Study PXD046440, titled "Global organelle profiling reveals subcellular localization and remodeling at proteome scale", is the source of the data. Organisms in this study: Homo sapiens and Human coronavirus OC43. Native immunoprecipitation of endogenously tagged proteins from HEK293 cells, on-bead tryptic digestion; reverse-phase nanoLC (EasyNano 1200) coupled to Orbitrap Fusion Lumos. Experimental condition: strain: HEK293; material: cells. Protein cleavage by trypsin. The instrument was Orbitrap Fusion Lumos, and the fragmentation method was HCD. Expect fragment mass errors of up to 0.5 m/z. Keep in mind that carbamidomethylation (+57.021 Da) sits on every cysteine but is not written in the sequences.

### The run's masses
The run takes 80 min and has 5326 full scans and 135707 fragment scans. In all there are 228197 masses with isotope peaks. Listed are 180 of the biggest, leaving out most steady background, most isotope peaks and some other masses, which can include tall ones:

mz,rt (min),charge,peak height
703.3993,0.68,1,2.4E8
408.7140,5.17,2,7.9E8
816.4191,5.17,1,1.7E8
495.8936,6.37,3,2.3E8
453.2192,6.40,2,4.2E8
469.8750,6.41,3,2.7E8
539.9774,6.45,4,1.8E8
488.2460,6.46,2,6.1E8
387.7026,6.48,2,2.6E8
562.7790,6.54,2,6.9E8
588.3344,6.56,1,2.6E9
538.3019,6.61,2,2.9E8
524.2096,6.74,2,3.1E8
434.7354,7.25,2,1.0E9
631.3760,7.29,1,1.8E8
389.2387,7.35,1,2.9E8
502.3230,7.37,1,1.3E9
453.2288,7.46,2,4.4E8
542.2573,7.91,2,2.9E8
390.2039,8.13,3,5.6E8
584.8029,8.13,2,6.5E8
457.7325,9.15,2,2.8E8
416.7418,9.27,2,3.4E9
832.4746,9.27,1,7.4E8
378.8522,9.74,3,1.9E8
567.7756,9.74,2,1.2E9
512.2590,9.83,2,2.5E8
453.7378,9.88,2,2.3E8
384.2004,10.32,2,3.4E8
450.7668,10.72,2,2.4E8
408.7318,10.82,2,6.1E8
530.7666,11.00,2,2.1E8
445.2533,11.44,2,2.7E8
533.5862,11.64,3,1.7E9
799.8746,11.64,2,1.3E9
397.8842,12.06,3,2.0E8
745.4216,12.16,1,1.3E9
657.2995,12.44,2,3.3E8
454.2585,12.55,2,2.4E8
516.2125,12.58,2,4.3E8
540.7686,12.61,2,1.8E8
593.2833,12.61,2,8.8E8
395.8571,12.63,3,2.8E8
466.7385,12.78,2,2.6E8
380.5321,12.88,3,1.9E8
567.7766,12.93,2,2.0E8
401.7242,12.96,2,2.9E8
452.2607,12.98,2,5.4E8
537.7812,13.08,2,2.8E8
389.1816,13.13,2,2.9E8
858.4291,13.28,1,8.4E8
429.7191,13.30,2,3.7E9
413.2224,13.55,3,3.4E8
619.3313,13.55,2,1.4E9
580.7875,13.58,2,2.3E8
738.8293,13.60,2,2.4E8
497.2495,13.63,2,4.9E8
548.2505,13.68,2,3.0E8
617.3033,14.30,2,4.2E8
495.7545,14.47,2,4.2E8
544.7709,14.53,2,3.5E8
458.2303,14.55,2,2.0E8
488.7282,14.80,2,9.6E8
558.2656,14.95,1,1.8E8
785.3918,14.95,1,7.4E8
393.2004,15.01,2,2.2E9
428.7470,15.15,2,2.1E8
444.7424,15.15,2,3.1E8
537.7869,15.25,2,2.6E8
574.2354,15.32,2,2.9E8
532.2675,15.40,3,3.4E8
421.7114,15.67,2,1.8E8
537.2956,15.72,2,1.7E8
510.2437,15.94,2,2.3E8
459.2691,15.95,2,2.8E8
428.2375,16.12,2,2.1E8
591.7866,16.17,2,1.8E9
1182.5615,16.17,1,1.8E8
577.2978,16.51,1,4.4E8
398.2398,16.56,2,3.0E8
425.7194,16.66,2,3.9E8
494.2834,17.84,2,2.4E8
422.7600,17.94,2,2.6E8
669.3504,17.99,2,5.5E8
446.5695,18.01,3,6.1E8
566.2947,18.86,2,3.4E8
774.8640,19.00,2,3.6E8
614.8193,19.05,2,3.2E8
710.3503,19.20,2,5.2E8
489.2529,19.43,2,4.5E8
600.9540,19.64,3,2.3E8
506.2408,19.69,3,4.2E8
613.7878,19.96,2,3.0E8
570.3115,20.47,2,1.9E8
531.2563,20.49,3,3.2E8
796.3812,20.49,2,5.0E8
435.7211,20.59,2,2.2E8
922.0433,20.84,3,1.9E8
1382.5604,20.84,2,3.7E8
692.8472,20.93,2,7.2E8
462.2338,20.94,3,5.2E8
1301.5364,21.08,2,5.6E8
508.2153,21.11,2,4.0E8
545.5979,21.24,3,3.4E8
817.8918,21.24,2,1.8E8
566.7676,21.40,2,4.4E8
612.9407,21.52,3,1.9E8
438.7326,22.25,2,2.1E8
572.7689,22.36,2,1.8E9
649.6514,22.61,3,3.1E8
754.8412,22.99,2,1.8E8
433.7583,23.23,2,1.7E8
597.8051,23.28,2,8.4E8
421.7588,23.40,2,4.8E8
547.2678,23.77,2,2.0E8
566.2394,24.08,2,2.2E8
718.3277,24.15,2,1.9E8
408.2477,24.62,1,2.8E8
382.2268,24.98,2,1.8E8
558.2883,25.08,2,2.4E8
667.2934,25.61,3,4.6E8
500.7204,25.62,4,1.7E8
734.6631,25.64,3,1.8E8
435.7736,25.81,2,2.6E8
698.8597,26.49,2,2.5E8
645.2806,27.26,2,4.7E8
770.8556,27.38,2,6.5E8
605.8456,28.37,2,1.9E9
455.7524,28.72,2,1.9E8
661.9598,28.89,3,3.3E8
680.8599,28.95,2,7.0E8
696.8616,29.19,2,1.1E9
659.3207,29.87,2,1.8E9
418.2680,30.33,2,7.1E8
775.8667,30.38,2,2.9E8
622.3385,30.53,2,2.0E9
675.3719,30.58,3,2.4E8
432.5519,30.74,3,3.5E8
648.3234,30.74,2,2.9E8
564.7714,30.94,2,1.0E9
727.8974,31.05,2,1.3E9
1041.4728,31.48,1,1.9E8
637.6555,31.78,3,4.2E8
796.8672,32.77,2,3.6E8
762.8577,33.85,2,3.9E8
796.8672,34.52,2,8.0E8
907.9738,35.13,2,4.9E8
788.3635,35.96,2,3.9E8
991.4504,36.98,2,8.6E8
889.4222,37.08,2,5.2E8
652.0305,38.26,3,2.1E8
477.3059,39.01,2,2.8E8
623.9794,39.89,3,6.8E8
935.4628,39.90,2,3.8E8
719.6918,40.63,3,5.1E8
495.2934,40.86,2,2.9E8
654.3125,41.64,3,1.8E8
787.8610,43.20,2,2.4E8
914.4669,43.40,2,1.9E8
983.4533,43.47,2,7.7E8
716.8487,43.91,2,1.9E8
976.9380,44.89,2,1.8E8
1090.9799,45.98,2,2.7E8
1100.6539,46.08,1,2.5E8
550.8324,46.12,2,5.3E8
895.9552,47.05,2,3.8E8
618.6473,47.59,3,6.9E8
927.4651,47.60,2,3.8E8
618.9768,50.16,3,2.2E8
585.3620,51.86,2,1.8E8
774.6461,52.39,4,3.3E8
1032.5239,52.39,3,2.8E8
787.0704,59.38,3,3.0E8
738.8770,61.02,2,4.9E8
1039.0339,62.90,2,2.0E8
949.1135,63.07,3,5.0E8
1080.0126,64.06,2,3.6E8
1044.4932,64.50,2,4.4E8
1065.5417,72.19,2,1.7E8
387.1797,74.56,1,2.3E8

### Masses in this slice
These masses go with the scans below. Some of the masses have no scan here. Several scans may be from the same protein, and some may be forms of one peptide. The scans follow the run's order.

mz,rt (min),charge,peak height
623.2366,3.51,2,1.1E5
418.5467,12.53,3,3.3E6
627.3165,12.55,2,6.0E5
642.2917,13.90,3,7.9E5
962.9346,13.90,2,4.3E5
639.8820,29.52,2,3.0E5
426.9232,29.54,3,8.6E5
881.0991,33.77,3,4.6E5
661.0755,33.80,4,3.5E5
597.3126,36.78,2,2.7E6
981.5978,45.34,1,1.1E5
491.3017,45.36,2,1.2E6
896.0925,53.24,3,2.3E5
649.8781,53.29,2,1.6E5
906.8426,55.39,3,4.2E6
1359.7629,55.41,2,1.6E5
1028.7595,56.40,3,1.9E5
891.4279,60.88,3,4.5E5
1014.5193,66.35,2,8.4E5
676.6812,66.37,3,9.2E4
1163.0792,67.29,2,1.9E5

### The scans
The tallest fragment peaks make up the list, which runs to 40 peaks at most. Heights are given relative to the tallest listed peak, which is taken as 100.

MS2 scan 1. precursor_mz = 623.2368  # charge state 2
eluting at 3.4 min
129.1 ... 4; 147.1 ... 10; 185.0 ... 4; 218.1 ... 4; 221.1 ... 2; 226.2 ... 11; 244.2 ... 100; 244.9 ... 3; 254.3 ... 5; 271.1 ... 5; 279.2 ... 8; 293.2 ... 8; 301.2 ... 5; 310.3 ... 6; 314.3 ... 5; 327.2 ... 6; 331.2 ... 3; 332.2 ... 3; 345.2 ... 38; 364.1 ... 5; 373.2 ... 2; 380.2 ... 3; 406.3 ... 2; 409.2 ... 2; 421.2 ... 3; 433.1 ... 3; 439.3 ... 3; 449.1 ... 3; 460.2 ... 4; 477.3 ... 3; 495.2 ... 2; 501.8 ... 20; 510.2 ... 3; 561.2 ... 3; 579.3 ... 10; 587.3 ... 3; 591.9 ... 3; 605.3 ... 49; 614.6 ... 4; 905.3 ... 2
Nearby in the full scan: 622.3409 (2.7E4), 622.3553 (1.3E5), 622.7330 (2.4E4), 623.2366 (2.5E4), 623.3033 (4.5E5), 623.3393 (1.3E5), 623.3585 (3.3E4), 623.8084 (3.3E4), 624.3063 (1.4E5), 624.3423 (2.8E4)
Ions assigned: nothing assigned
Proposed sequence: not identified

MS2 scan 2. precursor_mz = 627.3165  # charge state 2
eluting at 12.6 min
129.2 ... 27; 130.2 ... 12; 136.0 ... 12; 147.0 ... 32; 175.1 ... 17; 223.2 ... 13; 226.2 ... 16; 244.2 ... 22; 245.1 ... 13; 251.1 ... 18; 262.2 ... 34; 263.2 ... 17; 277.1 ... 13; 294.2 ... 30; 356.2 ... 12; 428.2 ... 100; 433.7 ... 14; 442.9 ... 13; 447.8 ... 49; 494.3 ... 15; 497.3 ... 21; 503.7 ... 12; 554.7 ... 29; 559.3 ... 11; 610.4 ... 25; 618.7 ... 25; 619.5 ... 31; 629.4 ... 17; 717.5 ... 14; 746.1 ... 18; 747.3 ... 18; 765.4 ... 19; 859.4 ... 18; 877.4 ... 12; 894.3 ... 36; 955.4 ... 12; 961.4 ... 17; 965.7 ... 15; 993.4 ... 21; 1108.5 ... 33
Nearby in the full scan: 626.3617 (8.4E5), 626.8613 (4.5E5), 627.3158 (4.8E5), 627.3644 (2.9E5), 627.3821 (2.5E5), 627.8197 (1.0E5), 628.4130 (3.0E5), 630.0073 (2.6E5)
Ions assigned:
mz,ion
129.2,y1-H2O
147.0,y1
244.2,y2-H2O
262.2,y2
277.1,b2-NH3
294.2,b2
619.5,y5
Proposed sequence: HRPFPEEVDK - 0.90
From: Ral GTPase-activating protein subunit beta (RALGAPB, Q86X10)

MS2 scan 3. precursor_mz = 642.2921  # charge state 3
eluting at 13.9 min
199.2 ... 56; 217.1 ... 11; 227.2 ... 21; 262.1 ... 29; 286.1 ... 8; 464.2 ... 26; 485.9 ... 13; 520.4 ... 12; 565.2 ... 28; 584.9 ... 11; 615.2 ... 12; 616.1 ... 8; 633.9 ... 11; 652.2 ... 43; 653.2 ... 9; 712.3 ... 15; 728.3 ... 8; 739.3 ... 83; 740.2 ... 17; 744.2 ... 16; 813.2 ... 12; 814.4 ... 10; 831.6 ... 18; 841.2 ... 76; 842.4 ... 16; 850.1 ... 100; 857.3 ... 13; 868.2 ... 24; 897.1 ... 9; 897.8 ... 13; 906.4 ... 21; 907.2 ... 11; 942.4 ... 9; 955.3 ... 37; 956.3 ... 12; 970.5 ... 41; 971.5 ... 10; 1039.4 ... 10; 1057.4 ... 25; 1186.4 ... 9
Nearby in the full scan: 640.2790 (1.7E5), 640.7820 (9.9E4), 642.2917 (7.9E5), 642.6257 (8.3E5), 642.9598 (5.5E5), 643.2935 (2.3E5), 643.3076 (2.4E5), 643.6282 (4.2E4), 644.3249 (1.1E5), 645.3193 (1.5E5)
Ions assigned:
mz,ion
199.2,a2
227.2,b2
262.1,y2
464.2,y4
485.9,b8²⁺
520.4,b9-H2O²⁺
565.2,y5
584.9,b10-H2O²⁺
652.2,y6
653.2,y6 13C
712.3,b6
728.3,y13-NH3²⁺
739.3,y7
740.2,y7 13C
850.1,y15²⁺
868.2,y8
897.8,y16-NH3²⁺ or y16-H2O²⁺
906.4,y16²⁺
955.3,y9
956.3,y9 13C
970.5,b8
971.5,b8 13C
1057.4,b9
1186.4,b10
Proposed sequence: LLAREEEESESSTSDDK - 0.99
From: Transcription termination factor 4, mitochondrial (MTERF4, Q7Z6M4)

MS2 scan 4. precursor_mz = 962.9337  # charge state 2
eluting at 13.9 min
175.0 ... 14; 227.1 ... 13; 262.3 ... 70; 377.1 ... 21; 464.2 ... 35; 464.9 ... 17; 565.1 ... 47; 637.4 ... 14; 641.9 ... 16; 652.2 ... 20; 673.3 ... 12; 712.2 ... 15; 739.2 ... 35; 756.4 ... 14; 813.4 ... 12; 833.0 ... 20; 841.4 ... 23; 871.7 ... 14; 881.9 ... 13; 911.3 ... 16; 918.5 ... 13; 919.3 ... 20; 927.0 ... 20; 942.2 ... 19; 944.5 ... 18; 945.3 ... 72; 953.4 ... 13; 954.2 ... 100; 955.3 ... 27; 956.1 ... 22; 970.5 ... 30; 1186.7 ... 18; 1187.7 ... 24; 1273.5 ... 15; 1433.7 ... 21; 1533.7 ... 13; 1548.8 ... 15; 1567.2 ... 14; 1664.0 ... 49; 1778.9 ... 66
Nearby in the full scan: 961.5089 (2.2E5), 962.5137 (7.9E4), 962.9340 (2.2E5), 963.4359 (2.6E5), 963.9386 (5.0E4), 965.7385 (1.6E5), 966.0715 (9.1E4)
The same neutral mass as scan 3, in a different charge state and at about the same time. Shared peaks include that scan's b6, b8, b10, y2, y4, y5, y6 and y7.
Ions assigned:
mz,ion
227.1,b2
262.3,y2
377.1,y3
464.2,y4
565.1,y5
637.4,b11²⁺
652.2,y6
712.2,b6
739.2,y7
813.4,a7
841.4,b7
953.4,b8-NH3
954.2,precursor-H2O²⁺
970.5,b8
1186.7,b10
1273.5,b11
1433.7,a13
1548.8,b14
1778.9,b16
Proposed sequence: LLAREEEESESSTSDDK - 0.99
From: Transcription termination factor 4, mitochondrial (MTERF4, Q7Z6M4)

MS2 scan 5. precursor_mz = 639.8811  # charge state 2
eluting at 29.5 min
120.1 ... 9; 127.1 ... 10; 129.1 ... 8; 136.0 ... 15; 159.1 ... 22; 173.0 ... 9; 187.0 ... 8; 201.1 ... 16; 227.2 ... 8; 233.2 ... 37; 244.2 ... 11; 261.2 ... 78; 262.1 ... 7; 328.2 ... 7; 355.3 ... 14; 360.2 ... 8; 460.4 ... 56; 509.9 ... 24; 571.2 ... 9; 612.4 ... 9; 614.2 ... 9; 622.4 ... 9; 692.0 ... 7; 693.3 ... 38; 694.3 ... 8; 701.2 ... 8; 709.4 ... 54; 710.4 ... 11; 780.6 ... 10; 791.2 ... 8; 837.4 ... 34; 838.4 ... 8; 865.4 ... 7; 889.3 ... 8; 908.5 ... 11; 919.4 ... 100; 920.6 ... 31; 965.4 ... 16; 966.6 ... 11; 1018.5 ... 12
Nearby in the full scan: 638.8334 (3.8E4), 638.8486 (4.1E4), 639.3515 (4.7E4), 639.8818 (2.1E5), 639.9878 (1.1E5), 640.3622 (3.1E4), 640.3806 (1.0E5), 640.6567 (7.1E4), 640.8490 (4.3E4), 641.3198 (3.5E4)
Ions assigned:
mz,ion
120.1,imm F
129.1,y1-H2O
227.2,y2-NH3
233.2,a2
244.2,y2
261.2,b2
360.2,b3
460.4,y8²⁺
509.9,y9²⁺
693.3,y6
694.3,y6 13C
908.5,a8
919.4,y8
920.6,y8 13C
1018.5,y9 or b9-NH3
Proposed sequence: LFVPEPRPVPK - 0.90
From: Ral GTPase-activating protein subunit beta (RALGAPB, Q86X10)

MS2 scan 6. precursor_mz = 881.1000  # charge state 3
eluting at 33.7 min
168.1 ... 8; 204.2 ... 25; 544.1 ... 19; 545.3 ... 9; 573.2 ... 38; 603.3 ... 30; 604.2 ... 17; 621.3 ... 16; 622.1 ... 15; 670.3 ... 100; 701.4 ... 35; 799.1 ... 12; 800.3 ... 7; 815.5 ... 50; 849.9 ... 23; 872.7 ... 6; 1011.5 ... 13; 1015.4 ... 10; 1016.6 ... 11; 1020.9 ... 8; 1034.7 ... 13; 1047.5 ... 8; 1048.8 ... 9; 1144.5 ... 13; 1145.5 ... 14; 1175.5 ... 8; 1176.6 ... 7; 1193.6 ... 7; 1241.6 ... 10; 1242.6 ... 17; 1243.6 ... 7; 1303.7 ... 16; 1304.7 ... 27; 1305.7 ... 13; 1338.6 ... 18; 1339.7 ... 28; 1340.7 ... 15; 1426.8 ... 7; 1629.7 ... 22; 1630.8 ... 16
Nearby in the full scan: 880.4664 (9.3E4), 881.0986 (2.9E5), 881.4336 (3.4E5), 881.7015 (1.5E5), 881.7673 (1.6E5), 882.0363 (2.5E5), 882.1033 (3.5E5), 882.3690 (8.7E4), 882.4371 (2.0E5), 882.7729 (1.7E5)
Ions assigned:
mz,ion
573.2,y10²⁺
603.3,b5
621.3,y11²⁺
670.3,y12²⁺
1011.5,y18-NH3²⁺ or y18-H2O²⁺
1015.4,b9
1047.5,y9
1144.5,y10
1175.5,b10
1176.6,b10 13C
1241.6,y11
1303.7,b11
1338.6,y12
Proposed sequence: RSFPDPVTDCKPPPPAQEFQTAR - 0.90
From: Ral GTPase-activating protein subunit beta (RALGAPB, Q86X10)

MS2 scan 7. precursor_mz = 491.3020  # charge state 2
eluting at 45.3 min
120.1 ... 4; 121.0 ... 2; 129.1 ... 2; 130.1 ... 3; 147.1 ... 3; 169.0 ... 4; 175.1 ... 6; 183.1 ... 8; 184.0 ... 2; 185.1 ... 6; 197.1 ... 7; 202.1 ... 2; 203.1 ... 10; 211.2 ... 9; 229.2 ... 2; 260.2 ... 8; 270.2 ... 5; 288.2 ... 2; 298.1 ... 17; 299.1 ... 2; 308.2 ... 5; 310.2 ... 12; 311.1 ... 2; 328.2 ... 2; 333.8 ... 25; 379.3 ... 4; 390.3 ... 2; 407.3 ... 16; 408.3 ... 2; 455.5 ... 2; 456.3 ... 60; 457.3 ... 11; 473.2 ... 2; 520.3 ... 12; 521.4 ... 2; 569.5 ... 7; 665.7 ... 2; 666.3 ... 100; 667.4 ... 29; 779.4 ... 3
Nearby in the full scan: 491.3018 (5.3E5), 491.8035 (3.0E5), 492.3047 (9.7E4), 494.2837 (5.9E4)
Ions assigned:
mz,ion
129.1,y1-H2O
130.1,y1-NH3
147.1,y1
175.1,a2
185.1,b2-H2O
203.1,b2
260.2,y2
288.2,a3
298.1,b3-H2O
333.8,y6²⁺
390.3,y7²⁺
456.3,y4
457.3,y4 13C
569.5,y5
666.3,y6
667.4,y6 13C
Proposed sequence: DSIPLPVIK - 0.99
From: Ral GTPase-activating protein subunit beta (RALGAPB, Q86X10)

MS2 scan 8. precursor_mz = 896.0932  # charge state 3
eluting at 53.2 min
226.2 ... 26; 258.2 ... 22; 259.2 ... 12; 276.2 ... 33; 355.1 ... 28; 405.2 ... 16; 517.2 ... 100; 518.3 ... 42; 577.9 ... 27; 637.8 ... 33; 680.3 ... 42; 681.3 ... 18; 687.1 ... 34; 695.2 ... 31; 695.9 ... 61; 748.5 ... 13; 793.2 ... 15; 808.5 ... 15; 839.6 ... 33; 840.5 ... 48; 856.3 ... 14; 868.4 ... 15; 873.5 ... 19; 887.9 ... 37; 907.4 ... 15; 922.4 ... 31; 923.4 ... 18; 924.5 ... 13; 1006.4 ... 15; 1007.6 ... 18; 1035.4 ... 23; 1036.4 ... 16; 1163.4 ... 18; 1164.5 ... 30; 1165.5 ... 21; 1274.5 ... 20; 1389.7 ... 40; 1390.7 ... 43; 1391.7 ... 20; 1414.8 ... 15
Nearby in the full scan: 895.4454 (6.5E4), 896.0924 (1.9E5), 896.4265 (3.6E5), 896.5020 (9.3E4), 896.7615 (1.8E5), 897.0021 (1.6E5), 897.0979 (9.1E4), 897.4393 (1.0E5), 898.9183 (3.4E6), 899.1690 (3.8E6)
Ions assigned:
mz,ion
276.2,b2
405.2,b3
517.2,y4
518.3,y4 13C
680.3,y5 or b5
695.2,y11²⁺
793.2,b6
808.5,y6
907.4,b7
922.4,y7
923.4,y7 13C
1006.4,b8
1035.4,y8
1036.4,y8 13C
1164.5,y9
1165.5,y9 13C
1274.5,y10-H2O
1389.7,y11
1390.7,y11 13C
Proposed sequence: FQEQFLNVSGM(ox)PQELNQYPCLK - 0.99
From: Ral GTPase-activating protein subunit beta (RALGAPB, Q86X10)

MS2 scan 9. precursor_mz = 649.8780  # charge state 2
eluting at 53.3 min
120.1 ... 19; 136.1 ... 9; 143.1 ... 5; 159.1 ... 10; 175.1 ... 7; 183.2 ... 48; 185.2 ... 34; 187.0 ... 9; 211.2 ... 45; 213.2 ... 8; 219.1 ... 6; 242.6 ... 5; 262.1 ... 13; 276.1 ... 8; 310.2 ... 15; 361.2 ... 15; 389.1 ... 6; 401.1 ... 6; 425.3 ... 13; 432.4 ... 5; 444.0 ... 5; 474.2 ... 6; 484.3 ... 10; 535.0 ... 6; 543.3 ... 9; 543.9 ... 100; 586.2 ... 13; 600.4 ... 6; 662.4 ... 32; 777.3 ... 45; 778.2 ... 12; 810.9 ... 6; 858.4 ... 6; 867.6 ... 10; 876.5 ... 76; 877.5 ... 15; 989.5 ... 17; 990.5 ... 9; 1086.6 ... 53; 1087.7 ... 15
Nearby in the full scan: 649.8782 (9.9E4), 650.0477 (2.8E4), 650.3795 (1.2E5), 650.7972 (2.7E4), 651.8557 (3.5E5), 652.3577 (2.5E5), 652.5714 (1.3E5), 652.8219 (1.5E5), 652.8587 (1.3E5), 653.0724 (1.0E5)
Ions assigned:
mz,ion
175.1,y1
185.2,a2
213.2,b2
262.1,y2
310.2,b3
361.2,y3
389.1,y7²⁺
474.2,y4
535.0,y10-H2O²⁺
543.9,y10²⁺
600.4,y11²⁺
662.4,y6
777.3,y7
778.2,y7 13C
858.4,y8-H2O
876.5,y8
877.5,y8 13C
989.5,y9
990.5,y9 13C
1086.6,y10
1087.7,y10 13C
Proposed sequence: VIPLVDGMIVSR - 0.99
From: Ral GTPase-activating protein subunit beta (RALGAPB, Q86X10)

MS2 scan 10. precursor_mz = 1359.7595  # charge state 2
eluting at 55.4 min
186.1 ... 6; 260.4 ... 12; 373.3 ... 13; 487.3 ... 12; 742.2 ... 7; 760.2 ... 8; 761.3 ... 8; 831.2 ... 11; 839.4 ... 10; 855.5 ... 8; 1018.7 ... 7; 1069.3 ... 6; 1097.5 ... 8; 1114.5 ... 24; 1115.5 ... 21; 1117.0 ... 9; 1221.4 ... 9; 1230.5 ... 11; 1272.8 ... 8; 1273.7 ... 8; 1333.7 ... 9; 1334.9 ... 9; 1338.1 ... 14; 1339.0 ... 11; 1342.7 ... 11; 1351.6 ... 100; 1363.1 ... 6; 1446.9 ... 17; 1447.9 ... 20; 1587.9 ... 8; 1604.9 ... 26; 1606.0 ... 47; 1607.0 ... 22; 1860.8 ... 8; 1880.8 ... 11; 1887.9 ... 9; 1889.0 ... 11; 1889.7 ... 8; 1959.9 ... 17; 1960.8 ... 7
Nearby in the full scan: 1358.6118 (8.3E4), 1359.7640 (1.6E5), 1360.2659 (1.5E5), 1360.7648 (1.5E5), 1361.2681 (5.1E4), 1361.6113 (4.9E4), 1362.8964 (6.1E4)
Ions assigned:
mz,ion
260.4,y2
373.3,y3
487.3,y4
742.2,y7-H2O
760.2,y7
831.2,y8
839.4,b8
1018.7,y20²⁺
1097.5,y11-NH3
1114.5,y11
1115.5,y11 13C
1272.8,y13
1273.7,y13 13C
1333.7,b13
1351.6,precursor-NH3²⁺
1446.9,b14
1587.9,b16-NH3
1604.9,b16
1887.9,b19
1889.0,b19 13C
Proposed sequence: EVANAVVRPLGQVLGTPSVAGSENLLK - 0.90
From: Ral GTPase-activating protein subunit beta (RALGAPB, Q86X10)

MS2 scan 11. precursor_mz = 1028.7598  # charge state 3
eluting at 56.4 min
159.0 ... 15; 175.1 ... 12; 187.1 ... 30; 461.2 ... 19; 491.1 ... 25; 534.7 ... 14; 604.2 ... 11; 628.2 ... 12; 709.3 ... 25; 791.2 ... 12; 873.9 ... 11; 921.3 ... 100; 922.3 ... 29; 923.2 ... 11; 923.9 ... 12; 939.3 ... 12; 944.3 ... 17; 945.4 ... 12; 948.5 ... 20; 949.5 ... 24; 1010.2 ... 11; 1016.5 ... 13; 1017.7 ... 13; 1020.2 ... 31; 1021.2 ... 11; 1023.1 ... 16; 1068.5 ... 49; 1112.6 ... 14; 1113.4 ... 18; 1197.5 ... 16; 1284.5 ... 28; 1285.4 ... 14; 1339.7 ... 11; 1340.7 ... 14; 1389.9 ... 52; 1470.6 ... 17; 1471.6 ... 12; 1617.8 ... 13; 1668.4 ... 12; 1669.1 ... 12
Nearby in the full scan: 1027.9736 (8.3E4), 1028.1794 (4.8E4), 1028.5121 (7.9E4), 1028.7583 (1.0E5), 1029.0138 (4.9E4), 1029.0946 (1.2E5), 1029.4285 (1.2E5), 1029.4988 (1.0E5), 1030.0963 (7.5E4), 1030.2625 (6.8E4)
Ions assigned:
mz,ion
175.1,y1
461.2,y8²⁺
491.1,b5
534.7,y9²⁺
709.3,y6
791.2,b8-NH3
921.3,y8
939.3,b9
944.3,b18²⁺
1023.1,precursor-H2O³⁺
1068.5,y9
1197.5,y10
1284.5,y11
1285.4,y11 13C
1470.6,y13
1471.6,y13 13C
Proposed sequence: GSQMSTDTMVSNPMFDASEFPDNYEAGR - 0.90
From: Ral GTPase-activating protein subunit beta (RALGAPB, Q86X10)

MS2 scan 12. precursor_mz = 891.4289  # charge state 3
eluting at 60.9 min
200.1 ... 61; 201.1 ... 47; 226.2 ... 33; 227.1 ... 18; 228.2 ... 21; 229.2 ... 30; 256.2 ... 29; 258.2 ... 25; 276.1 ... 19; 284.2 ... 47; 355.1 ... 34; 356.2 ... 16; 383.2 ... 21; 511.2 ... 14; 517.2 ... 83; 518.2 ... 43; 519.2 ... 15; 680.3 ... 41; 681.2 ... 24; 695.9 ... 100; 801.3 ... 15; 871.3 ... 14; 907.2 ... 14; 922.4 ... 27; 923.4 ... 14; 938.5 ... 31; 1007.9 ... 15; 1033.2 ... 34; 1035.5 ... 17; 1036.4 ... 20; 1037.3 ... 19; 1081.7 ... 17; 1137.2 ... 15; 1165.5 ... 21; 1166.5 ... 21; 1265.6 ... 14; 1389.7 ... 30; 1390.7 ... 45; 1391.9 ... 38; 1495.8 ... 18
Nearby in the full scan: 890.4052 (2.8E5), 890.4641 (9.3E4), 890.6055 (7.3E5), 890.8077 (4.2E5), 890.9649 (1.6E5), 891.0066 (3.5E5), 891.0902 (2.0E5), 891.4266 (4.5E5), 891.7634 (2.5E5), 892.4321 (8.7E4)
Ions assigned:
mz,ion
258.2,b2-H2O
276.1,b2
517.2,y4
680.3,y5 or b5
922.4,y7
923.4,y7 13C
1035.5,y8
1389.7,y11
Proposed sequence: FQEQFLNVSGMPQELNQYPCLK as its M+2 isotope - 0.55; else FQEQFLNVSGMPQELN(deam)QYPCLK as its M+1 isotope - 0.25; else FQEQFLNVSGMPQELNQ(deam)YPCLK as its M+1 isotope - 0.05
The 1 Da shift has two readings: isotope or deamidation.
From: Ral GTPase-activating protein subunit beta (RALGAPB, Q86X10)

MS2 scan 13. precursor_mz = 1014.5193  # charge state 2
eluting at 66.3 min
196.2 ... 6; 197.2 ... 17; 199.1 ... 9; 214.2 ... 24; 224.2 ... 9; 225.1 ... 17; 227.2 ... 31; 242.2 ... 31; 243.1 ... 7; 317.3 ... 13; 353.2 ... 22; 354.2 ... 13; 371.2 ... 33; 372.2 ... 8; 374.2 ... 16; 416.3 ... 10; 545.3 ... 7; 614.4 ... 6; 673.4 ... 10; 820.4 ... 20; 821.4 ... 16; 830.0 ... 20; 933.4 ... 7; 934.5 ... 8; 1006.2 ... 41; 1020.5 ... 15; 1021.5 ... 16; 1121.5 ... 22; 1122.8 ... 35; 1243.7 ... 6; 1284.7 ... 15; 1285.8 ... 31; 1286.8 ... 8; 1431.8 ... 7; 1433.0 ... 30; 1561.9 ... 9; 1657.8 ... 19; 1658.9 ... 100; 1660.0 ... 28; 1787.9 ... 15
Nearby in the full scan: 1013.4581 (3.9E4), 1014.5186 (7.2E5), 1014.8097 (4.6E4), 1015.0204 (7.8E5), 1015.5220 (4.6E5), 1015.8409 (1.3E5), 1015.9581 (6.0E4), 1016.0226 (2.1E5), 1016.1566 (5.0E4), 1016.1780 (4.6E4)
Ions assigned:
mz,ion
214.2,a2
224.2,b2-H2O
225.1,b2-NH3
242.2,b2
317.3,y3
353.2,b3-H2O
371.2,b3
372.2,b3 13C
416.3,y4
545.3,y5
673.4,y6
820.4,y7
933.4,y8
1020.5,y9
1121.5,y10
1284.7,y11
1431.8,y12
1657.8,y14
Proposed sequence: QLEPEFYTSLFQEVGLK - 0.99
From: Ral GTPase-activating protein subunit beta (RALGAPB, Q86X10)

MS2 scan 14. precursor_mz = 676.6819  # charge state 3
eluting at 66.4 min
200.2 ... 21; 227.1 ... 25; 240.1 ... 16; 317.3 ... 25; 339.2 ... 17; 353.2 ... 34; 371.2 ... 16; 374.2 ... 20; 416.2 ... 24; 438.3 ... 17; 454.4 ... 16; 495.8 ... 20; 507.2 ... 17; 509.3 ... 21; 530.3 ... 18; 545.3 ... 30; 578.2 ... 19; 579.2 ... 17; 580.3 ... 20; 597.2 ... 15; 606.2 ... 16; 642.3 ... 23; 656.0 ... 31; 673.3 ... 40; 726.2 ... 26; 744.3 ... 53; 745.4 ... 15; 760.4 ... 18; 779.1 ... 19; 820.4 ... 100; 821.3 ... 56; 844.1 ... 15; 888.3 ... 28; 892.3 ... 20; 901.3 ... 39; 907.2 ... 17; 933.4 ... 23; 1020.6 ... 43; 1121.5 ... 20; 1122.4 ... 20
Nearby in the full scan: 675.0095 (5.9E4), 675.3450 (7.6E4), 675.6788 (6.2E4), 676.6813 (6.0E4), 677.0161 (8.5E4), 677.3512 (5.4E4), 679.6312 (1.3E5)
The same neutral mass as scan 13, in a different charge state and at about the same time. The peaks in common include scan 13's y3, y4, y5, y6, y7, y8, y9 and y10.
Ions assigned:
mz,ion
317.3,y3
353.2,b3-H2O
371.2,b3
416.2,y4
454.4,b7²⁺
495.8,b8-H2O²⁺
545.3,y5
580.3,b5-NH3
597.2,b5
673.3,y6
726.2,b6-H2O
744.3,b6
745.4,b6 13C
820.4,y7
821.3,y7 13C
907.2,b7
933.4,y8
1020.6,y9
1121.5,y10
Proposed sequence: QLEPEFYTSLFQEVGLK - 0.99
From: Ral GTPase-activating protein subunit beta (RALGAPB, Q86X10)

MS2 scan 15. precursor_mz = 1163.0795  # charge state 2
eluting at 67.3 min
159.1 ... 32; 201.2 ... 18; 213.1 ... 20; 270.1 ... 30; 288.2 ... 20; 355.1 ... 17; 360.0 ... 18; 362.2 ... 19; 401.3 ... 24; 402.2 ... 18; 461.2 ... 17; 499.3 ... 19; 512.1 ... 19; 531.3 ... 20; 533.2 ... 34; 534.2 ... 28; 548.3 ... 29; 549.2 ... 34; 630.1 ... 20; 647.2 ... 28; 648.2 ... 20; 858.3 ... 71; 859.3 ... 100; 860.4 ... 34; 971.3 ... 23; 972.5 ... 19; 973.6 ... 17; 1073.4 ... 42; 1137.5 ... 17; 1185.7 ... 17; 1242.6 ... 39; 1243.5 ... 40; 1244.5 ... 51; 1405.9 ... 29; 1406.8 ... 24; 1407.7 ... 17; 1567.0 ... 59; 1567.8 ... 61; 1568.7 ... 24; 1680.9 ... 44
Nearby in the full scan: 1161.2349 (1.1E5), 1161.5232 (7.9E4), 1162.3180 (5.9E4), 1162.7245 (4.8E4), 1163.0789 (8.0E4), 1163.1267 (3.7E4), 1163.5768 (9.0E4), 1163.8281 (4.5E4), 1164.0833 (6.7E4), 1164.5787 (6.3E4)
Ions assigned:
mz,ion
270.1,b2-H2O
288.2,b2
533.2,y5
548.3,b4
630.1,y6-H2O or b5-NH3
647.2,b5
648.2,y6
858.3,y8
971.3,y9
1185.7,y11
1242.6,y12
Proposed sequence: WTMEVICYGLTLPLDGETVK - 0.99
From: Ral GTPase-activating protein subunit beta (RALGAPB, Q86X10)

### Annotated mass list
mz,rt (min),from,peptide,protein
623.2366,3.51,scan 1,no label,-
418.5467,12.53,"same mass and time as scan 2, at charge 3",HRPFPEEVDK,RALGAPB
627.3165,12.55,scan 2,HRPFPEEVDK,RALGAPB
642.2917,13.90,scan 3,LLAREEEESESSTSDDK,MTERF4
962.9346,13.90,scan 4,LLAREEEESESSTSDDK,MTERF4
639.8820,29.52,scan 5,LFVPEPRPVPK,RALGAPB
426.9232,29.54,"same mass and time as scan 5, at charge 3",LFVPEPRPVPK,RALGAPB
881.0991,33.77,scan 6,RSFPDPVTDCKPPPPAQEFQTAR,RALGAPB
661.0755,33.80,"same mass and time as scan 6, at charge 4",RSFPDPVTDCKPPPPAQEFQTAR,RALGAPB
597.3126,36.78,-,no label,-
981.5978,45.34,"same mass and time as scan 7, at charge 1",DSIPLPVIK,RALGAPB
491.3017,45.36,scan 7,DSIPLPVIK,RALGAPB
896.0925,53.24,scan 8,FQEQFLNVSGM(ox)PQELNQYPCLK,RALGAPB
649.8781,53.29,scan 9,VIPLVDGMIVSR,RALGAPB
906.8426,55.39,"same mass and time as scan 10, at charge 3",EVANAVVRPLGQVLGTPSVAGSENLLK,RALGAPB
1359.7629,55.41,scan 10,EVANAVVRPLGQVLGTPSVAGSENLLK,RALGAPB
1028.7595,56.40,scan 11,GSQMSTDTMVSNPMFDASEFPDNYEAGR,RALGAPB
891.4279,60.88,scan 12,FQEQFLNVSGMPQELNQYPCLK as its M+2 isotope (uncertain),RALGAPB
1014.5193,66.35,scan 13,QLEPEFYTSLFQEVGLK,RALGAPB
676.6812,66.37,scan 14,QLEPEFYTSLFQEVGLK,RALGAPB
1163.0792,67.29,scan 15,WTMEVICYGLTLPLDGETVK,RALGAPB

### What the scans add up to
- Scans 2, 5, 6, 7, 8, 9, 10, 11, 12, 13, 14 and 15: 10 peptides of Ral GTPase-activating protein subunit beta (RALGAPB, Q86X10). These scans cover residues 32-58, 65-84, 102-110, 308-329, 486-513, 1004-1014, 1025-1034, 1087-1109, 1416-1427 and 1474-1490 of its 1494 residues.